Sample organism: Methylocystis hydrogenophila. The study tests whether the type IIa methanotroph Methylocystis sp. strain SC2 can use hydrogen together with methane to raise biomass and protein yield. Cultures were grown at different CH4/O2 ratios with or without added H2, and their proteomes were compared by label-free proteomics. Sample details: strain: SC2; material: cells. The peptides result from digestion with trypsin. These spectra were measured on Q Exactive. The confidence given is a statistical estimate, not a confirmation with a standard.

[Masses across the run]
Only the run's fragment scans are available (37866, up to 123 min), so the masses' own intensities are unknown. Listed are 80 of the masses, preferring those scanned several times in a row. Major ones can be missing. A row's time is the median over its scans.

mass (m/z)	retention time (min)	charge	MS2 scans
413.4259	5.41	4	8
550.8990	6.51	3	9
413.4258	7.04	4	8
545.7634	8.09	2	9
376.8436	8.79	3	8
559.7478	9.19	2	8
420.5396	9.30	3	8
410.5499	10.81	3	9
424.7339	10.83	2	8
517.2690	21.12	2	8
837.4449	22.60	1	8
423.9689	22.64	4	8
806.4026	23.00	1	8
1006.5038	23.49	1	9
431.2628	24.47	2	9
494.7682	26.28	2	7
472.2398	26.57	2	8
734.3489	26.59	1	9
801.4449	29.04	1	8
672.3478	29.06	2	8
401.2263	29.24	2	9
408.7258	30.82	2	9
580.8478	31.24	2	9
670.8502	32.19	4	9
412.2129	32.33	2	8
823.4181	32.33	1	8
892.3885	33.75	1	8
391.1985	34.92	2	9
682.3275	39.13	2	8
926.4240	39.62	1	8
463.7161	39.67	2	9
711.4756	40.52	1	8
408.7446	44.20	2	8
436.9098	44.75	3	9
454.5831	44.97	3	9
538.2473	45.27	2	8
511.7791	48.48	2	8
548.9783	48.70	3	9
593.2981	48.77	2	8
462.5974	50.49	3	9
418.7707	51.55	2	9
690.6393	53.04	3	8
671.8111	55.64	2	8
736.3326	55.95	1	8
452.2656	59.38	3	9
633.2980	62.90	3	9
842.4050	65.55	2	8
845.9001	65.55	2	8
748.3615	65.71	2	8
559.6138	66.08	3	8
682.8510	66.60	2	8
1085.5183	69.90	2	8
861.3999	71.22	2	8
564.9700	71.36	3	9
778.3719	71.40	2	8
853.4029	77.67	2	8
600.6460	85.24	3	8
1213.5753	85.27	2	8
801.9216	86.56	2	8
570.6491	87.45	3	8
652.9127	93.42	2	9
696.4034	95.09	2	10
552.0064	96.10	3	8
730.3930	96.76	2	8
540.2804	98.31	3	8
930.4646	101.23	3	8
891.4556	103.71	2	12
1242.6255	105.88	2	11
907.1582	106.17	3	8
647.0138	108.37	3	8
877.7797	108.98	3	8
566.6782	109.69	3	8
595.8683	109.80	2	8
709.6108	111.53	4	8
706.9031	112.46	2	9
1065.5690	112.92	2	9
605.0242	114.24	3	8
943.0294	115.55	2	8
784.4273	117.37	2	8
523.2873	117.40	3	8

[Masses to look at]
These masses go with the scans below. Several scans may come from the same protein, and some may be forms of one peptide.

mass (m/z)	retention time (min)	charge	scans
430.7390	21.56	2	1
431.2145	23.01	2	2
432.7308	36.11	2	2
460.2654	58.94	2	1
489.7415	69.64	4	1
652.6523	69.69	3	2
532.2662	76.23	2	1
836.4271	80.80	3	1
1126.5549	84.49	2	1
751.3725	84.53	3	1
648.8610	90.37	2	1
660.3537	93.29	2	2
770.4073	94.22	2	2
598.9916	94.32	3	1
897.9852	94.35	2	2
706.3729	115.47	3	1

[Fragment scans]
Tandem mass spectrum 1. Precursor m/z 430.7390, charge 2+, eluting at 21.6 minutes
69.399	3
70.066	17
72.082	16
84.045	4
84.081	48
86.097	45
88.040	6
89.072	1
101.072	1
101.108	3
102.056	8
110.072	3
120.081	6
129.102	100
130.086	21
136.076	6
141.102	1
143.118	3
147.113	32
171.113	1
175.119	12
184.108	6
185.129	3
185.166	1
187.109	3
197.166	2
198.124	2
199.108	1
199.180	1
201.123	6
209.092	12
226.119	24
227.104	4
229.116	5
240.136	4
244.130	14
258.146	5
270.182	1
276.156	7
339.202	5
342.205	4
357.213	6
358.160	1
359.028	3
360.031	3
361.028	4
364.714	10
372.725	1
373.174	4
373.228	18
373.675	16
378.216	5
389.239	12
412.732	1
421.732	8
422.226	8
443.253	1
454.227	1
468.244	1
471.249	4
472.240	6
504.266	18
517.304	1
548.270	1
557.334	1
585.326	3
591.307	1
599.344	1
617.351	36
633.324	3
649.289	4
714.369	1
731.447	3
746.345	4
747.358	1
Top candidate: DKIDLEK
Assignment confidence: near certain
From: Cell envelope biogenesis protein LolA (F7D13_03205, A0ABX6EI54, Methylocystis rosea)
Assigned peaks: 84.045 = Imm-E-H2O, 84.081 = Imm-K-NH3, 86.097 = Imm-L/I, 88.040 = a1, 101.108 = Imm-K, 102.056 = Imm-E, 129.102 = y1-H2O, 130.086 = y1-NH3, 147.113 = y1, 201.123 = ID-CO internal, 226.119 = b2-H2O, 227.104 = b2-NH3, 229.116 = ID internal, 244.130 = b2, 258.146 = y2-H2O, 276.156 = y2, 339.202 = b3-H2O, 342.205 = IDL internal, 357.213 = b3, 358.160 = DLE internal, 364.714 = y6-NH3++, 373.228 = y6++, 389.239 = y3, 421.732 = parent-H2O++, 422.226 = parent-NH3++, 454.227 = b4-H2O, 471.249 = IDLE internal, 472.240 = b4, 504.266 = y4, 585.326 = b5, 599.344 = y5-H2O, 617.351 = y5, 714.369 = b6

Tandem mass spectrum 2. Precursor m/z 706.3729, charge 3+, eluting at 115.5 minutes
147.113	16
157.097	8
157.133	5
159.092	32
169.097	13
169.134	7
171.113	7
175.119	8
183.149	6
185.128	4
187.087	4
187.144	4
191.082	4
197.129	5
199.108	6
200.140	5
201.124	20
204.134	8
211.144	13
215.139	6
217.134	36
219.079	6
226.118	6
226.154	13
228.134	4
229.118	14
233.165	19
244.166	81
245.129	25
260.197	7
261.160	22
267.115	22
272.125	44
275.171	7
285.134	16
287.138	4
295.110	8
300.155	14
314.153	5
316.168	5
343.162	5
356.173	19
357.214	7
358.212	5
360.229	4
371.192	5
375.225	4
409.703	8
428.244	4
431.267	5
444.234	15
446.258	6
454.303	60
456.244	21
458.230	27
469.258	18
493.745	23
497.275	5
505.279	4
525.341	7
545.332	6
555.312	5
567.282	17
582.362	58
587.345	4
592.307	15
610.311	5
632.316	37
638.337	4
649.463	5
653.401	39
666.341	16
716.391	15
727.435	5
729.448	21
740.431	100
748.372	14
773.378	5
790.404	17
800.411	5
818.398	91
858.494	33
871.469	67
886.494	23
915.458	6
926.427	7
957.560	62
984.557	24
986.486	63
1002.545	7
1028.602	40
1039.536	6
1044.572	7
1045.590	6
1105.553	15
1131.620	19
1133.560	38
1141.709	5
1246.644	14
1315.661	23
Top candidate: FHAIYWPAFLMSAGAPLPK
Assignment confidence: near certain
From: Methionine--tRNA ligase (metG, A0ABX6ENX3, Methylocystis rosea)
Assigned peaks: 147.113 = y1, 157.133 = AI-CO internal, 159.092 = Imm-W, 169.097 = PA internal, 183.149 = PL-CO internal, 185.128 = AI internal, 211.144 = PL internal, 219.079 = MS internal, 226.118 = GAP internal, 226.154 = y2-H2O, 233.165 = FL-CO internal, 244.166 = y2, 261.160 = FL internal, 285.134 = b2, 287.138 = SAGA internal, 316.168 = PAF internal, 356.173 = b3, 409.703 = b6++, 454.303 = y4, 458.230 = b7++, 469.258 = b4, 493.745 = b8++, 525.341 = y5, 567.282 = b9++, 582.362 = y6, 632.316 = b5, 653.401 = y7, 740.431 = y8, 790.404 = a6, 818.398 = b6, 871.469 = y9, 915.458 = b7, 984.557 = y10, 986.486 = b8, 1131.620 = y11, 1133.560 = b9, 1246.644 = b10
Likely interfering peptide: GVDLAVEAIVADLK/2 at m/z 706.90, with 157.097 = b2, 260.197 = y2, 272.125 = b3, 375.225 = y3, 446.258 = y4, 456.244 = b5, 545.332 = y5, 555.312 = b6, 729.448 = y7, 858.494 = y8, 957.560 = y9, 1028.602 = y10

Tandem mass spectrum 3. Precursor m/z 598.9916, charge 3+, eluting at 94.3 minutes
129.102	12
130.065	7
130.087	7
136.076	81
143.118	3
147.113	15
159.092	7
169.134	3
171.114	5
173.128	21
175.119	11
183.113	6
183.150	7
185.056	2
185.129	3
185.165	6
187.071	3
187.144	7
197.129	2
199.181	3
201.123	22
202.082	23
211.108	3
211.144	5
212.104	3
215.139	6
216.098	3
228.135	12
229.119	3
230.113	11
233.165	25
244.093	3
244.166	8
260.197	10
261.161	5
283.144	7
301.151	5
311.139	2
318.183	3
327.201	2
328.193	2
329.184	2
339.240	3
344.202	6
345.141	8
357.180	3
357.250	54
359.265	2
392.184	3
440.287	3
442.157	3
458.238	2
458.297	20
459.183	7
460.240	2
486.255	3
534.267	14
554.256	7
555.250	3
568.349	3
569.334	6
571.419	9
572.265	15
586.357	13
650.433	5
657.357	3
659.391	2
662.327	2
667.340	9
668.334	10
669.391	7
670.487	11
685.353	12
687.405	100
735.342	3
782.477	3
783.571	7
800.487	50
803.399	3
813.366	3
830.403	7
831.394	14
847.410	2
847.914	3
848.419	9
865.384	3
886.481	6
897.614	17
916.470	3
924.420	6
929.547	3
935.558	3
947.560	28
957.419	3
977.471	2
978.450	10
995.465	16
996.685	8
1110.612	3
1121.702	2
Top candidate: LNTQDLYFITQTPLK
Assignment confidence: near certain
From: Cell envelope biogenesis protein LolA (F7D13_03205, A0ABX6EI54, Methylocystis rosea)
Assigned peaks: 129.102 = y1-H2O, 130.087 = y1-NH3, 136.076 = Imm-Y, 147.113 = y1, 183.150 = PL-CO internal, 187.144 = IT-CO internal, 197.129 = IT-H2O internal, 201.123 = DL-CO internal, 211.108 = b2-NH3, 211.144 = PL internal, 212.104 = TQ-H2O internal, 215.139 = IT internal, 216.098 = NT internal, 228.135 = b2, 229.119 = DL internal, 230.113 = TQ internal, 233.165 = FI-CO internal, 244.093 = QD internal, 260.197 = y2, 261.161 = FI internal, 283.144 = YF-CO internal, 311.139 = YF internal, 329.184 = b3, 339.240 = y3-H2O, 344.202 = y6++, 345.141 = TQD internal, 357.180 = QDL internal, 357.250 = y3, 392.184 = DLY internal, 440.287 = y4-H2O, 458.297 = y4, 459.183 = NTQD internal, 554.256 = b5-H2O, 568.349 = y5-H2O, 569.334 = y5-NH3, 572.265 = b5, 586.357 = y5, 657.357 = a6, 667.340 = b6-H2O, 669.391 = y6-H2O, 685.353 = b6, 687.405 = y6, 782.477 = y7-H2O, 800.487 = y7, 830.403 = b7-H2O, 831.394 = b7-NH3, 848.419 = b7, 929.547 = y8-H2O, 947.560 = y8, 977.471 = b8-H2O, 978.450 = b8-NH3, 1110.612 = y9
Likely interfering peptide: SNVNLVVIVLK/2 at m/z 599.38, with 202.082 = b2, 301.151 = b3, 359.265 = y3, 571.419 = y5, 670.487 = y6, 783.571 = y7, 897.614 = y8, 996.685 = y9

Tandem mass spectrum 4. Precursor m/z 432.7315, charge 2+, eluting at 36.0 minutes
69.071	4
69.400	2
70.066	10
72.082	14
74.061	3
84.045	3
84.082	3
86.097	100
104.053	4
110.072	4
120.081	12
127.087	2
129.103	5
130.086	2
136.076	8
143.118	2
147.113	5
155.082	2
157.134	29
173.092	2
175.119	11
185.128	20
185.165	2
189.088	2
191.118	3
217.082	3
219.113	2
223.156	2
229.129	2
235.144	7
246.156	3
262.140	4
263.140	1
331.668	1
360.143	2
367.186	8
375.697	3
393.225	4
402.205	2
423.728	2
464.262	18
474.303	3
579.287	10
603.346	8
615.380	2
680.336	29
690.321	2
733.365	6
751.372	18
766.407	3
Top candidate: IATDAFAR
Assignment confidence: near certain
From: Methionine--tRNA ligase (metG, A0ABX6ENX3, Methylocystis rosea)
Assigned peaks: 74.061 = Imm-T, 86.097 = Imm-L/I, 120.081 = Imm-F, 155.082 = AT-H2O internal, 157.134 = a2, 173.092 = AT internal, 175.119 = y1, 185.128 = b2, 189.088 = TD-CO internal, 191.118 = AF-CO internal, 217.082 = TD internal, 219.113 = AF internal, 229.129 = y2-NH3, 246.156 = y2, 331.668 = y6-H2O++, 367.186 = y7-H2O++, 393.225 = y3, 423.728 = parent-H2O++, 464.262 = y4, 579.287 = y5, 680.336 = y6, 733.365 = y7-H2O, 751.372 = y7

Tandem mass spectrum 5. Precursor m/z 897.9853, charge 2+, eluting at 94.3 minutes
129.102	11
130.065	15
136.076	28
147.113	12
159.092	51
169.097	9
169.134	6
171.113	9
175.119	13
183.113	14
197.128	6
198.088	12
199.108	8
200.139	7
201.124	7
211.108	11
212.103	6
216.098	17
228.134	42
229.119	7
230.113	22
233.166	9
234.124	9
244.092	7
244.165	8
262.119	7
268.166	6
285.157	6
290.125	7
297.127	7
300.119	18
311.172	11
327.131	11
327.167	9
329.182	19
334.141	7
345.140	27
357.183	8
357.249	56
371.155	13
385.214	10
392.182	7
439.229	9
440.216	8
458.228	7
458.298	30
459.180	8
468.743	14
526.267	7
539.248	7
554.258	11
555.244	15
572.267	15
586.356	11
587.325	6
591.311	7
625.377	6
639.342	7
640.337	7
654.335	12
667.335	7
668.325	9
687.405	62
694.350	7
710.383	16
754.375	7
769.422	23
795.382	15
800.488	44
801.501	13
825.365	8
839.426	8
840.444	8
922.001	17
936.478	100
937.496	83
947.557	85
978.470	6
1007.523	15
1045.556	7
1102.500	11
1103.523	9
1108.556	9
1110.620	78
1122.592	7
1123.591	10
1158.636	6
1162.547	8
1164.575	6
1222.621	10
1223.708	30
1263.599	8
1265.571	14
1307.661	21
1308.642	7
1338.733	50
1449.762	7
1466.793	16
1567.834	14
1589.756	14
Same neutral mass as scan 3, in a different charge state and at about the same time. Recurring here: that scan's y1, y3, y4, y5, y6, y7, y8 and y9.
Top candidate: LNTQDLYFITQTPLK
Assignment confidence: near certain
From: Cell envelope biogenesis protein LolA (F7D13_03205, A0ABX6EI54, Methylocystis rosea)
Assigned peaks: 129.102 = y1-H2O, 136.076 = Imm-Y, 147.113 = y1, 171.113 = TP-CO internal, 198.088 = NT-H2O internal, 199.108 = TP internal, 200.139 = a2, 201.124 = DL-CO internal, 211.108 = b2-NH3, 212.103 = TQ-H2O internal, 216.098 = NT internal, 228.134 = b2, 229.119 = DL internal, 230.113 = TQ internal, 244.092 = QD internal, 311.172 = b3-H2O, 327.131 = TQD-H2O internal, 327.167 = QTP internal, 329.182 = b3, 345.140 = TQD internal, 357.249 = y3, 392.182 = DLY internal, 439.229 = b4-H2O, 440.216 = b4-NH3, 458.228 = TQDL internal, 458.298 = y4, 539.248 = DLYF internal, 554.258 = b5-H2O, 555.244 = b5-NH3, 572.267 = b5, 586.356 = y5, 668.325 = b6-NH3, 687.405 = y6, 800.488 = y7, 947.557 = y8, 1110.620 = y9, 1223.708 = y10, 1338.733 = y11, 1449.762 = y12-NH3, 1466.793 = y12, 1567.834 = y13

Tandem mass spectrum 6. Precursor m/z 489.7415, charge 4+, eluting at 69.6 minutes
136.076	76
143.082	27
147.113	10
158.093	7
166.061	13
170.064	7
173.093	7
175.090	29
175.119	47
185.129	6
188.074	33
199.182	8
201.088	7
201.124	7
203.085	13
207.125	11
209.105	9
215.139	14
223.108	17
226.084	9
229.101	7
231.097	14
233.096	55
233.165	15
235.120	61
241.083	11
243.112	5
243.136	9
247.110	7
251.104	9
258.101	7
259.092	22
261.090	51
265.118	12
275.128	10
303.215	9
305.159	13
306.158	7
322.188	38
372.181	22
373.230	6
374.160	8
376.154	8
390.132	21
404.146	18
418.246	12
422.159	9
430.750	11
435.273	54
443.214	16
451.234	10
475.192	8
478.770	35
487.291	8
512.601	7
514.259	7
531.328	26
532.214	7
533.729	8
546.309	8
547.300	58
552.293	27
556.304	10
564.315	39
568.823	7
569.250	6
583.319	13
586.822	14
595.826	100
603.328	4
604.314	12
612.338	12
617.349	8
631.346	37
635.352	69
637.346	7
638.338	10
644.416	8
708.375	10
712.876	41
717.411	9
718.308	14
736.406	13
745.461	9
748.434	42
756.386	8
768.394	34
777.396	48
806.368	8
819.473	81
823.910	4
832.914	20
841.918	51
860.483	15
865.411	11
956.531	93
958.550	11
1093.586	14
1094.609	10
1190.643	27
Top candidate: no peptide assigned

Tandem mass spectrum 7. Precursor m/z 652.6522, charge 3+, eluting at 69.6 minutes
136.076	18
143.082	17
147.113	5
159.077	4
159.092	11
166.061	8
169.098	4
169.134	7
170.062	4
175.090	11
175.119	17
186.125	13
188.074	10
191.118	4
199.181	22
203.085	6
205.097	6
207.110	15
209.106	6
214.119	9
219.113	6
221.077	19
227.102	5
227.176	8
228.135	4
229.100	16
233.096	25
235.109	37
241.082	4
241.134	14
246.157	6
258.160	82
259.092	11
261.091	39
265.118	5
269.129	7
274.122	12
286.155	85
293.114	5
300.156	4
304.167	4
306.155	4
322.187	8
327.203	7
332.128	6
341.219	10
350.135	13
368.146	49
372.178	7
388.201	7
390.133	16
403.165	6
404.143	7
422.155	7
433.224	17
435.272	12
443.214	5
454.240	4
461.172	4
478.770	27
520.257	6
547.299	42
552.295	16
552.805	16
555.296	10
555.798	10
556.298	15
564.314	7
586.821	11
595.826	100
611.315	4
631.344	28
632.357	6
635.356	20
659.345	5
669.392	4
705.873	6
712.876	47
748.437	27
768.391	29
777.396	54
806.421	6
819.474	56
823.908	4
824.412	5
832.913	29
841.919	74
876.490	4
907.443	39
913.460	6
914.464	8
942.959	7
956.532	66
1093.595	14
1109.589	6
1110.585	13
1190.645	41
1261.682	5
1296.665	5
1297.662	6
Top candidate: unknown

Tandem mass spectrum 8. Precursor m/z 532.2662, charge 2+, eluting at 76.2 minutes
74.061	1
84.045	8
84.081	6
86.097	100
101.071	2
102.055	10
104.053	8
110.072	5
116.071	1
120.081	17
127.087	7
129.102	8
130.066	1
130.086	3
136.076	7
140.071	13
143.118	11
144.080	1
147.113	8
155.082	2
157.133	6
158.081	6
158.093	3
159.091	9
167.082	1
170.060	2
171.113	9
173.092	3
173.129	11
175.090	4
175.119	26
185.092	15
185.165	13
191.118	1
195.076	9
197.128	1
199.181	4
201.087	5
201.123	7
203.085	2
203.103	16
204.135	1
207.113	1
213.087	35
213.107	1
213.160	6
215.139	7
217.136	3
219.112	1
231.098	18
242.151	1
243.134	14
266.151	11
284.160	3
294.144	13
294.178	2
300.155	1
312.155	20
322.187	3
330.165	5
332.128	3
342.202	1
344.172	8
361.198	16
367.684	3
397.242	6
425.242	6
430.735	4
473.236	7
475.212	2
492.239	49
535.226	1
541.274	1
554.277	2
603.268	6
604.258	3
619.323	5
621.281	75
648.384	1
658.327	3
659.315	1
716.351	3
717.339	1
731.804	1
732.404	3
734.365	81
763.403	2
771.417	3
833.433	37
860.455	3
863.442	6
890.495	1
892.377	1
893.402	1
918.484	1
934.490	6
Top candidate: ETVLEMWR
Assignment confidence: near certain
From: Methionine--tRNA ligase (metG, A0ABX6ENX3, Methylocystis rosea)
Assigned peaks: 74.061 = Imm-T, 84.045 = Imm-E-H2O, 86.097 = Imm-L/I, 102.055 = a1, 104.053 = Imm-M, 158.093 = y1-NH3, 159.091 = Imm-W, 173.129 = TV-CO internal, 175.119 = y1, 185.165 = VL-CO internal, 201.123 = TV internal, 203.103 = a2, 213.087 = b2-H2O, 213.160 = VL internal, 215.139 = LE-CO internal, 231.098 = b2, 243.134 = LE internal, 312.155 = b3-H2O, 330.165 = b3, 342.202 = VLE internal, 344.172 = y2-NH3, 361.198 = y2, 367.684 = y5++, 425.242 = b4-H2O, 475.212 = y3-NH3, 492.239 = y3, 554.277 = b5-H2O, 603.268 = y4-H2O, 604.258 = y4-NH3, 621.281 = y4, 716.351 = y5-H2O, 717.339 = y5-NH3, 734.365 = y5, 833.433 = y6, 934.490 = y7

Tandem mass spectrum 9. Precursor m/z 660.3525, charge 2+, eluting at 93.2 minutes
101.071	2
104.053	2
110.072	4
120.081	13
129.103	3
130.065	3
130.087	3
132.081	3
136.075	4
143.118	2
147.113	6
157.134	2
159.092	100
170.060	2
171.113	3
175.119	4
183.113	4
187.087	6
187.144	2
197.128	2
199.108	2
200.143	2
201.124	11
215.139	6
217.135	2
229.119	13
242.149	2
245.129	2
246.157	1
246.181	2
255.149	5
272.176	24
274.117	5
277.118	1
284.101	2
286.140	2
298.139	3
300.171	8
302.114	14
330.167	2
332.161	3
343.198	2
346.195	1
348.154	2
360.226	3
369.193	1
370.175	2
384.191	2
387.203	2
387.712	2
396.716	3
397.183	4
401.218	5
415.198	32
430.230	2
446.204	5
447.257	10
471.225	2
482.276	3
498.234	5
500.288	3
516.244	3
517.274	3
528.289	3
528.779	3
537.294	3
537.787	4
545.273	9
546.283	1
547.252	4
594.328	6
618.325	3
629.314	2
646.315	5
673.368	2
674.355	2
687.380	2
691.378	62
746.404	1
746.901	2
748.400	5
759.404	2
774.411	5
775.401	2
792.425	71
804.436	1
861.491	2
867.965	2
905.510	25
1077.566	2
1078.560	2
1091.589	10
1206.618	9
Top candidate: no reliable match

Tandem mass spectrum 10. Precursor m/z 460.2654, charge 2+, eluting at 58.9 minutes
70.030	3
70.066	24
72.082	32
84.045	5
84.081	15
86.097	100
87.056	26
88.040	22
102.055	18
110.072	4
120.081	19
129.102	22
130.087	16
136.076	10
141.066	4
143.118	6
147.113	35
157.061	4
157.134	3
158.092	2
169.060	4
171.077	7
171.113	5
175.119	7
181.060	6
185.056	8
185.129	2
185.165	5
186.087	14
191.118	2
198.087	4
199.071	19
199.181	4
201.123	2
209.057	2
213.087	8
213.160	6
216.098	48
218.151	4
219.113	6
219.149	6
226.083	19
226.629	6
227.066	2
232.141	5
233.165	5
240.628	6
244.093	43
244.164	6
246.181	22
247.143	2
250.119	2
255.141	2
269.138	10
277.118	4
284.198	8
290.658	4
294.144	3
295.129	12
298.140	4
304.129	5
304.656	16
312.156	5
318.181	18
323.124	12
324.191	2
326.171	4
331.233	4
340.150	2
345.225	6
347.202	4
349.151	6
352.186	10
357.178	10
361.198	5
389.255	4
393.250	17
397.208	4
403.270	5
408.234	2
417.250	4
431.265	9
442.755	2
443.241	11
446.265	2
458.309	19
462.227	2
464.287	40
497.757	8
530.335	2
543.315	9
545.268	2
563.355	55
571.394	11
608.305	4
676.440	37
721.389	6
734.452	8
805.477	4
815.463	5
Top candidate: NEIVAFVK
Assignment confidence: near certain
From: Methionine--tRNA ligase (metG, A0ABX6ENX3, Methylocystis rosea)
Assigned peaks: 72.082 = Imm-V, 84.045 = Imm-E-H2O, 84.081 = Imm-K-NH3, 86.097 = Imm-L/I, 87.056 = a1, 102.055 = Imm-E, 120.081 = Imm-F, 129.102 = y1-H2O, 130.087 = y1-NH3, 143.118 = VA-CO internal, 147.113 = y1, 171.113 = VA internal, 185.165 = IV-CO internal, 191.118 = AF-CO internal, 213.160 = IV internal, 216.098 = a2, 219.113 = AF internal, 219.149 = FV-CO internal, 226.083 = b2-H2O, 227.066 = b2-NH3, 244.093 = b2, 246.181 = y2, 247.143 = FV internal, 284.198 = IVA internal, 318.181 = VAF internal, 340.150 = b3-NH3, 357.178 = b3, 393.250 = y3, 417.250 = VAFV internal, 431.265 = IVAF internal, 464.287 = y4, 563.355 = y5, 676.440 = y6, 805.477 = y7

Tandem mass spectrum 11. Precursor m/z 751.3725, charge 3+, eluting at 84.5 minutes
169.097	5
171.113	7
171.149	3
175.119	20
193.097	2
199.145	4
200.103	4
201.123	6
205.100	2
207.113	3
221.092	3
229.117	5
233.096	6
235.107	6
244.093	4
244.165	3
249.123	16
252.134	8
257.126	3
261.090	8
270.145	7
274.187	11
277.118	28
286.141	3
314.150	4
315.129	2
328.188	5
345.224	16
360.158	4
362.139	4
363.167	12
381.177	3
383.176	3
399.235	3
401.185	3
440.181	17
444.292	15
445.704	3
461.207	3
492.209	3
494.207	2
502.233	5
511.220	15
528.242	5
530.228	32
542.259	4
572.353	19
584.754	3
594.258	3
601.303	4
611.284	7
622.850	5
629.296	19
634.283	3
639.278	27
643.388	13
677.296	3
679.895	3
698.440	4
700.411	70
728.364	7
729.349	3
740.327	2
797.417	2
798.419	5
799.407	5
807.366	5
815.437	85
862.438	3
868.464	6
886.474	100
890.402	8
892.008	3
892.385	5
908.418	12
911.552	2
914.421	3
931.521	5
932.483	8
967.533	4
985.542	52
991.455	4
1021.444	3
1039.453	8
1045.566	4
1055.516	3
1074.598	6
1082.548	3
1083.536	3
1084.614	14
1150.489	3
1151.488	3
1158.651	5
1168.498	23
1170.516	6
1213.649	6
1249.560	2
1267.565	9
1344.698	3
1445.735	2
Top candidate: FEYAQPATMEVVADGAQVAVR
Assignment confidence: near certain
From: Cell envelope biogenesis protein LolA (F7D13_03205, A0ABX6EI54, Methylocystis rosea)
Assigned peaks: 169.097 = PA internal, 171.113 = VA internal, 171.149 = VV-CO internal, 175.119 = y1, 199.145 = VV internal, 200.103 = AQ internal, 201.123 = EV-CO internal, 205.100 = TM-CO internal, 207.113 = YA-CO internal, 229.117 = EV internal, 233.096 = TM internal, 235.107 = YA internal, 244.093 = ADG internal, 249.123 = a2, 252.134 = PAT-H2O internal, 257.126 = GAQ internal, 261.090 = ME internal, 270.145 = PAT internal, 274.187 = y2, 277.118 = b2, 286.141 = VAD internal, 315.129 = ADGA internal, 328.188 = EVV internal, 345.224 = y3, 360.158 = MEV internal, 362.139 = TME internal, 363.167 = YAQ internal, 401.185 = PATM internal, 440.181 = b3, 444.292 = y4, 461.207 = TMEV internal, 492.209 = EYAQ internal, 511.220 = b4, 530.228 = PATME internal, 572.353 = y5, 611.284 = a5, 629.296 = PATMEV internal, 639.278 = b5, 643.388 = y6, 700.411 = y7, 807.366 = b7, 815.437 = y8, 862.438 = y17-H2O++, 868.464 = y9-H2O, 886.474 = y9, 890.402 = b8-H2O, 908.418 = b8, 967.533 = y10-H2O, 985.542 = y10, 1021.444 = b9-H2O, 1039.453 = b9, 1084.614 = y11, 1150.489 = b10-H2O, 1151.488 = b10-H2O isotope, 1168.498 = b10, 1213.649 = y12, 1249.560 = b11-H2O, 1267.565 = b11, 1344.698 = y13, 1445.735 = y14

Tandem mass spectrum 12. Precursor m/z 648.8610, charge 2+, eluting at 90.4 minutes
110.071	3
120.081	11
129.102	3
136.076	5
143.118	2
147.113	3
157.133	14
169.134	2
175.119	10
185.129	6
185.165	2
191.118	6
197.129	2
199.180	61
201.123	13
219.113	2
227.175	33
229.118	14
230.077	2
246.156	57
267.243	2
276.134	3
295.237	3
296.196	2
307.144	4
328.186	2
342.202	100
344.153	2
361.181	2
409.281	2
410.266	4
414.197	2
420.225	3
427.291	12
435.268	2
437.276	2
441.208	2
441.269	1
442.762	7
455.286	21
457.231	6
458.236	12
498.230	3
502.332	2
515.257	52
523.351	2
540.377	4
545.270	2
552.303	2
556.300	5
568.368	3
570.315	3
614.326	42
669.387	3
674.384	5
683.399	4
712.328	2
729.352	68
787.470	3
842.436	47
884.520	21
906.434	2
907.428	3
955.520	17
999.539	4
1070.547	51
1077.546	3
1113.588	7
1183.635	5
Top candidate: LLDLLGVGPDER
Assignment confidence: near certain
From: Methionine--tRNA ligase (metG, A0ABX6ENX3, Methylocystis rosea)
Assigned peaks: 175.119 = y1, 199.180 = a2, 201.123 = LD-CO internal, 227.175 = b2, 229.118 = LD internal, 342.202 = b3, 427.291 = a4, 437.276 = b4-H2O, 455.286 = b4, 498.230 = y4-H2O, 540.377 = a5, 568.368 = b5, 712.328 = y7-NH3, 729.352 = y7, 842.436 = y8, 955.520 = y9, 1070.547 = y10, 1183.635 = y11
Likely interfering peptide: AINDPLGDLLTR/2 at m/z 649.36, with 185.129 = b2, 414.197 = b4, 502.332 = y4, 674.384 = y6, 787.470 = y7, 884.520 = y8, 1113.588 = y10

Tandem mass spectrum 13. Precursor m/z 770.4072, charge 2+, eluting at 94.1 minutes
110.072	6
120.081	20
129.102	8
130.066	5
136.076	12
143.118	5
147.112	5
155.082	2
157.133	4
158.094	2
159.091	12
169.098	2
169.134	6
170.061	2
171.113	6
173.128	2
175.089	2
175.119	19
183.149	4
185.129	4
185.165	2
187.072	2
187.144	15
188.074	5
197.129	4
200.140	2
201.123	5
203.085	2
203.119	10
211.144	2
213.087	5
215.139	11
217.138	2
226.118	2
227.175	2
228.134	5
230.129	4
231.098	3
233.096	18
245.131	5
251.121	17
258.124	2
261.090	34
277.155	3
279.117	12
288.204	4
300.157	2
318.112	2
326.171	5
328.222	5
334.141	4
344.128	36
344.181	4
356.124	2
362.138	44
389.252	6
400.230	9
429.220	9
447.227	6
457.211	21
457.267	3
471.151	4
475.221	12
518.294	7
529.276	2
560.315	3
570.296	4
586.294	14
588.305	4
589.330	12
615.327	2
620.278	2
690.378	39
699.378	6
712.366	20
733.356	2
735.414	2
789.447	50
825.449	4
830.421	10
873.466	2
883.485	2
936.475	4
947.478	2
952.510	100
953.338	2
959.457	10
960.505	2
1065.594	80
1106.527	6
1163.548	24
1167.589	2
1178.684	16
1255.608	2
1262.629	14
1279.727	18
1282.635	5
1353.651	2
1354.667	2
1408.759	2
Top candidate: METILYVTAETLR
Assignment confidence: near certain
From: Methionine--tRNA ligase (metG, A0ABX6ENX3, Methylocystis rosea)
Assigned peaks: 136.076 = Imm-Y, 158.094 = y1-NH3, 173.128 = VT-CO internal, 175.119 = y1, 187.144 = TI-CO internal, 197.129 = TI-H2O internal, 201.123 = VT internal, 213.087 = ET-H2O internal, 215.139 = TI internal, 227.175 = IL internal, 231.098 = ET internal, 233.096 = a2, 261.090 = b2, 277.155 = LY internal, 288.204 = y2, 326.171 = ETI-H2O internal, 328.222 = TIL internal, 334.141 = a3, 344.128 = b3-H2O, 344.181 = ETI internal, 362.138 = b3, 389.252 = y3, 447.227 = a4, 457.211 = b4-H2O, 457.267 = ETIL internal, 475.221 = b4, 518.294 = y4, 560.315 = a5, 570.296 = b5-H2O, 588.305 = b5, 589.330 = y5, 690.378 = y6, 733.356 = b6-H2O, 789.447 = y7, 952.510 = y8, 1065.594 = y9, 1178.684 = y10, 1279.727 = y11, 1408.759 = y12

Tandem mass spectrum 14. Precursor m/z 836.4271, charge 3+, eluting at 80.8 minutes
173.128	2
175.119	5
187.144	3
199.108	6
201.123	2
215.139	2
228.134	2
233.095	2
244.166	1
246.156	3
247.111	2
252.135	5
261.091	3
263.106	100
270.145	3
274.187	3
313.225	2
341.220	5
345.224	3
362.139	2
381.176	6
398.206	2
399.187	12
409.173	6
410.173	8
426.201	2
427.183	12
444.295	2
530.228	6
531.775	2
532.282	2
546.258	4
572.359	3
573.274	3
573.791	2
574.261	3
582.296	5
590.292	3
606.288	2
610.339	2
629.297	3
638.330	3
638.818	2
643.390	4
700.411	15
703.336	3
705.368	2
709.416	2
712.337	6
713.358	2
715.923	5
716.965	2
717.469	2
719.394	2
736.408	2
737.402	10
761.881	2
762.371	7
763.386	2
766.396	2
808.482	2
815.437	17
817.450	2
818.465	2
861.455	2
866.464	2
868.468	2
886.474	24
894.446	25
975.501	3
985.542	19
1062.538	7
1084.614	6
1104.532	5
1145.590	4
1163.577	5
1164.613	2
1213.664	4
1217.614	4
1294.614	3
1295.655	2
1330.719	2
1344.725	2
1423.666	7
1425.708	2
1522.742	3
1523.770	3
Compared with scan 11, this peptide measures about 255.16 Da heavier. Recurring here: that scan's y5, y6, y7, y8, y9, y10, y11 and y12. Moved by the same mass: scan 11's b2 to 532.282 (b4 here), b4 to 766.396 (b6 here), b5 to 894.446 (b7 here), b7 to 1062.538 (b9 here), b8 to 1163.577 (b10 here).
Top candidate: VRFEYAQPATMEVVADGAQVAVR
Assignment confidence: near certain
From: Cell envelope biogenesis protein LolA (F7D13_03205, A0ABX6EI54, Methylocystis rosea)
Assigned peaks: 175.119 = y1, 252.135 = PAT-H2O internal, 270.145 = PAT internal, 274.187 = y2, 345.224 = y3, 362.139 = TME internal, 398.206 = QPAT internal, 444.295 = y4, 530.228 = PATME internal, 531.775 = b9++, 532.282 = b4, 572.359 = y5, 573.791 = b10-NH3++, 582.296 = b10++, 629.297 = PATMEV internal, 638.818 = b11-H2O++, 643.390 = y6, 700.411 = y7, 703.336 = b12-H2O++, 712.337 = b12++, 761.881 = b13++, 766.396 = b6, 815.437 = y8, 868.468 = y9-H2O, 886.474 = y9, 894.446 = b7, 985.542 = y10, 1062.538 = b9, 1084.614 = y11, 1145.590 = b10-H2O, 1163.577 = b10, 1213.664 = y12, 1294.614 = b11, 1423.666 = b12, 1522.742 = b13

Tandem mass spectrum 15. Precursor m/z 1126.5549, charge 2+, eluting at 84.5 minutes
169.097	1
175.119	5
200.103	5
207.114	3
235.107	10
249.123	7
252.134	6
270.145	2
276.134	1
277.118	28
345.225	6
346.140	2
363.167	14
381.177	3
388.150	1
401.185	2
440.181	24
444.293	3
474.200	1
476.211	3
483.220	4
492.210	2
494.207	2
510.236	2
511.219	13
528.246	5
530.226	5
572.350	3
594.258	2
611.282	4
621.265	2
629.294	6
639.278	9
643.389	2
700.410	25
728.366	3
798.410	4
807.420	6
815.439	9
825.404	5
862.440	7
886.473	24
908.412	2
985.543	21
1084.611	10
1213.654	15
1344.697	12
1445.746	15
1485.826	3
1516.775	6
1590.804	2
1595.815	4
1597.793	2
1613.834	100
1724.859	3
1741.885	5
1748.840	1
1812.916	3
The same neutral mass as scan 11, at another charge and at about the same time. The peaks in common include scan 11's y7, y8, y9, y10, y11, y12, y13 and y14.
Top candidate: FEYAQPATMEVVADGAQVAVR
Assignment confidence: near certain
From: Cell envelope biogenesis protein LolA (F7D13_03205, A0ABX6EI54, Methylocystis rosea)
Assigned peaks: 169.097 = PA internal, 175.119 = y1, 200.103 = AQ internal, 207.114 = YA-CO internal, 235.107 = YA internal, 249.123 = a2, 252.134 = PAT-H2O internal, 270.145 = PAT internal, 277.118 = b2, 345.225 = y3, 363.167 = YAQ internal, 401.185 = PATM internal, 440.181 = b3, 444.293 = y4, 483.220 = a4, 492.210 = EYAQ internal, 511.219 = b4, 530.226 = PATME internal, 572.350 = y5, 611.282 = a5, 621.265 = b5-H2O, 629.294 = PATMEV internal, 639.278 = b5, 643.389 = y6, 700.410 = y7, 798.410 = y8-NH3, 807.420 = y16++, 815.439 = y8, 862.440 = y17-H2O++, 886.473 = y9, 908.412 = b8, 985.543 = y10, 1084.611 = y11, 1213.654 = y12, 1344.697 = y13, 1445.746 = y14, 1516.775 = y15, 1595.815 = y16-H2O, 1613.834 = y16, 1724.859 = y17-NH3, 1741.885 = y17, 1812.916 = y18

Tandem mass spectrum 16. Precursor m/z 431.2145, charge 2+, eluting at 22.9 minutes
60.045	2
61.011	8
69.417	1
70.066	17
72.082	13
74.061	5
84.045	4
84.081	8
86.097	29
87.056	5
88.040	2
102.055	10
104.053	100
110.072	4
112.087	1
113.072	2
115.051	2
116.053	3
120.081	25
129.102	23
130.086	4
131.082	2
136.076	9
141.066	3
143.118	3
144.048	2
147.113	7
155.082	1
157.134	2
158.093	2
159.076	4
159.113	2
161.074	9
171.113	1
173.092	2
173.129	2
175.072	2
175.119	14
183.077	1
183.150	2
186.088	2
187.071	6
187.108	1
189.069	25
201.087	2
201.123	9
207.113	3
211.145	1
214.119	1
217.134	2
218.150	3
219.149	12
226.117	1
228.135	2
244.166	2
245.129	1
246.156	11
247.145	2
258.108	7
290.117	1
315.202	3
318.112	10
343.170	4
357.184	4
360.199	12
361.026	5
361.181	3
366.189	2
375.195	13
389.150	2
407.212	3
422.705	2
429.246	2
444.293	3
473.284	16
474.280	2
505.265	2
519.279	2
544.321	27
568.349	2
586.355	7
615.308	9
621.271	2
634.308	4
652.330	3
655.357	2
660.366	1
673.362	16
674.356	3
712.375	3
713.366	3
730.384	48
Top candidate: MGEALNAR
Assignment confidence: near certain
From: Methionine--tRNA ligase (metG, A0ABX6ENX3, Methylocystis rosea)
Assigned peaks: 84.045 = Imm-E-H2O, 86.097 = Imm-L/I, 87.056 = Imm-N, 102.055 = Imm-E, 104.053 = Imm-M, 112.087 = Imm-R-NH3, 158.093 = y1-NH3, 159.076 = GE-CO internal, 161.074 = a2, 173.092 = EA-CO internal, 175.119 = y1, 183.077 = EA-H2O internal, 186.088 = NA internal, 187.071 = GE internal, 189.069 = b2, 201.087 = EA internal, 228.135 = LN internal, 246.156 = y2, 258.108 = GEA internal, 290.117 = a3, 318.112 = b3, 343.170 = y3-NH3, 357.184 = y7-NH3++, 360.199 = y3, 389.150 = b4, 422.705 = parent-NH3++, 473.284 = y4, 544.321 = y5, 655.357 = y6-H2O, 673.362 = y6, 712.375 = y7-H2O, 730.384 = y7

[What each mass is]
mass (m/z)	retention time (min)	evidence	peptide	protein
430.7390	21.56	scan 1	DKIDLEK	Cell envelope biogenesis protein LolA (A0ABX6EI54)
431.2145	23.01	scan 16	MGEALNAR	metG
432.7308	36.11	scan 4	IATDAFAR	metG
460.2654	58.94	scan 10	NEIVAFVK	metG
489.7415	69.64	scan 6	unknown	-
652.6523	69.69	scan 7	unknown	-
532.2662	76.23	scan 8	ETVLEMWR	metG
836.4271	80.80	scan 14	VRFEYAQPATMEVVADGAQVAVR	Cell envelope biogenesis protein LolA (A0ABX6EI54)
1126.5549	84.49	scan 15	FEYAQPATMEVVADGAQVAVR	Cell envelope biogenesis protein LolA (A0ABX6EI54)
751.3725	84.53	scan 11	FEYAQPATMEVVADGAQVAVR	Cell envelope biogenesis protein LolA (A0ABX6EI54)
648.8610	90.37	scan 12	LLDLLGVGPDER	metG
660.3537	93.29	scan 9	unknown	-
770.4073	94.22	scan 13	METILYVTAETLR	metG
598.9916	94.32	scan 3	LNTQDLYFITQTPLK	Cell envelope biogenesis protein LolA (A0ABX6EI54)
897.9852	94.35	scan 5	LNTQDLYFITQTPLK	Cell envelope biogenesis protein LolA (A0ABX6EI54)
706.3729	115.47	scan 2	FHAIYWPAFLMSAGAPLPK	metG

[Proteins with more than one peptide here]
- Scans 1, 3, 5, 11, 14 and 15: 4 peptides of Cell envelope biogenesis protein LolA (F7D13_03205, A0ABX6EI54, Methylocystis rosea). These scans cover residues 172-194, 198-212 and 217-223 of its 299 residues.
- Scans 2, 4, 8, 10, 12, 13 and 16: 7 peptides of Methionine--tRNA ligase (metG, A0ABX6ENX3, Methylocystis rosea). These scans cover residues 22-29, 76-83, 97-104, 186-193, 265-283, 439-451 and 468-479 of its 512 residues.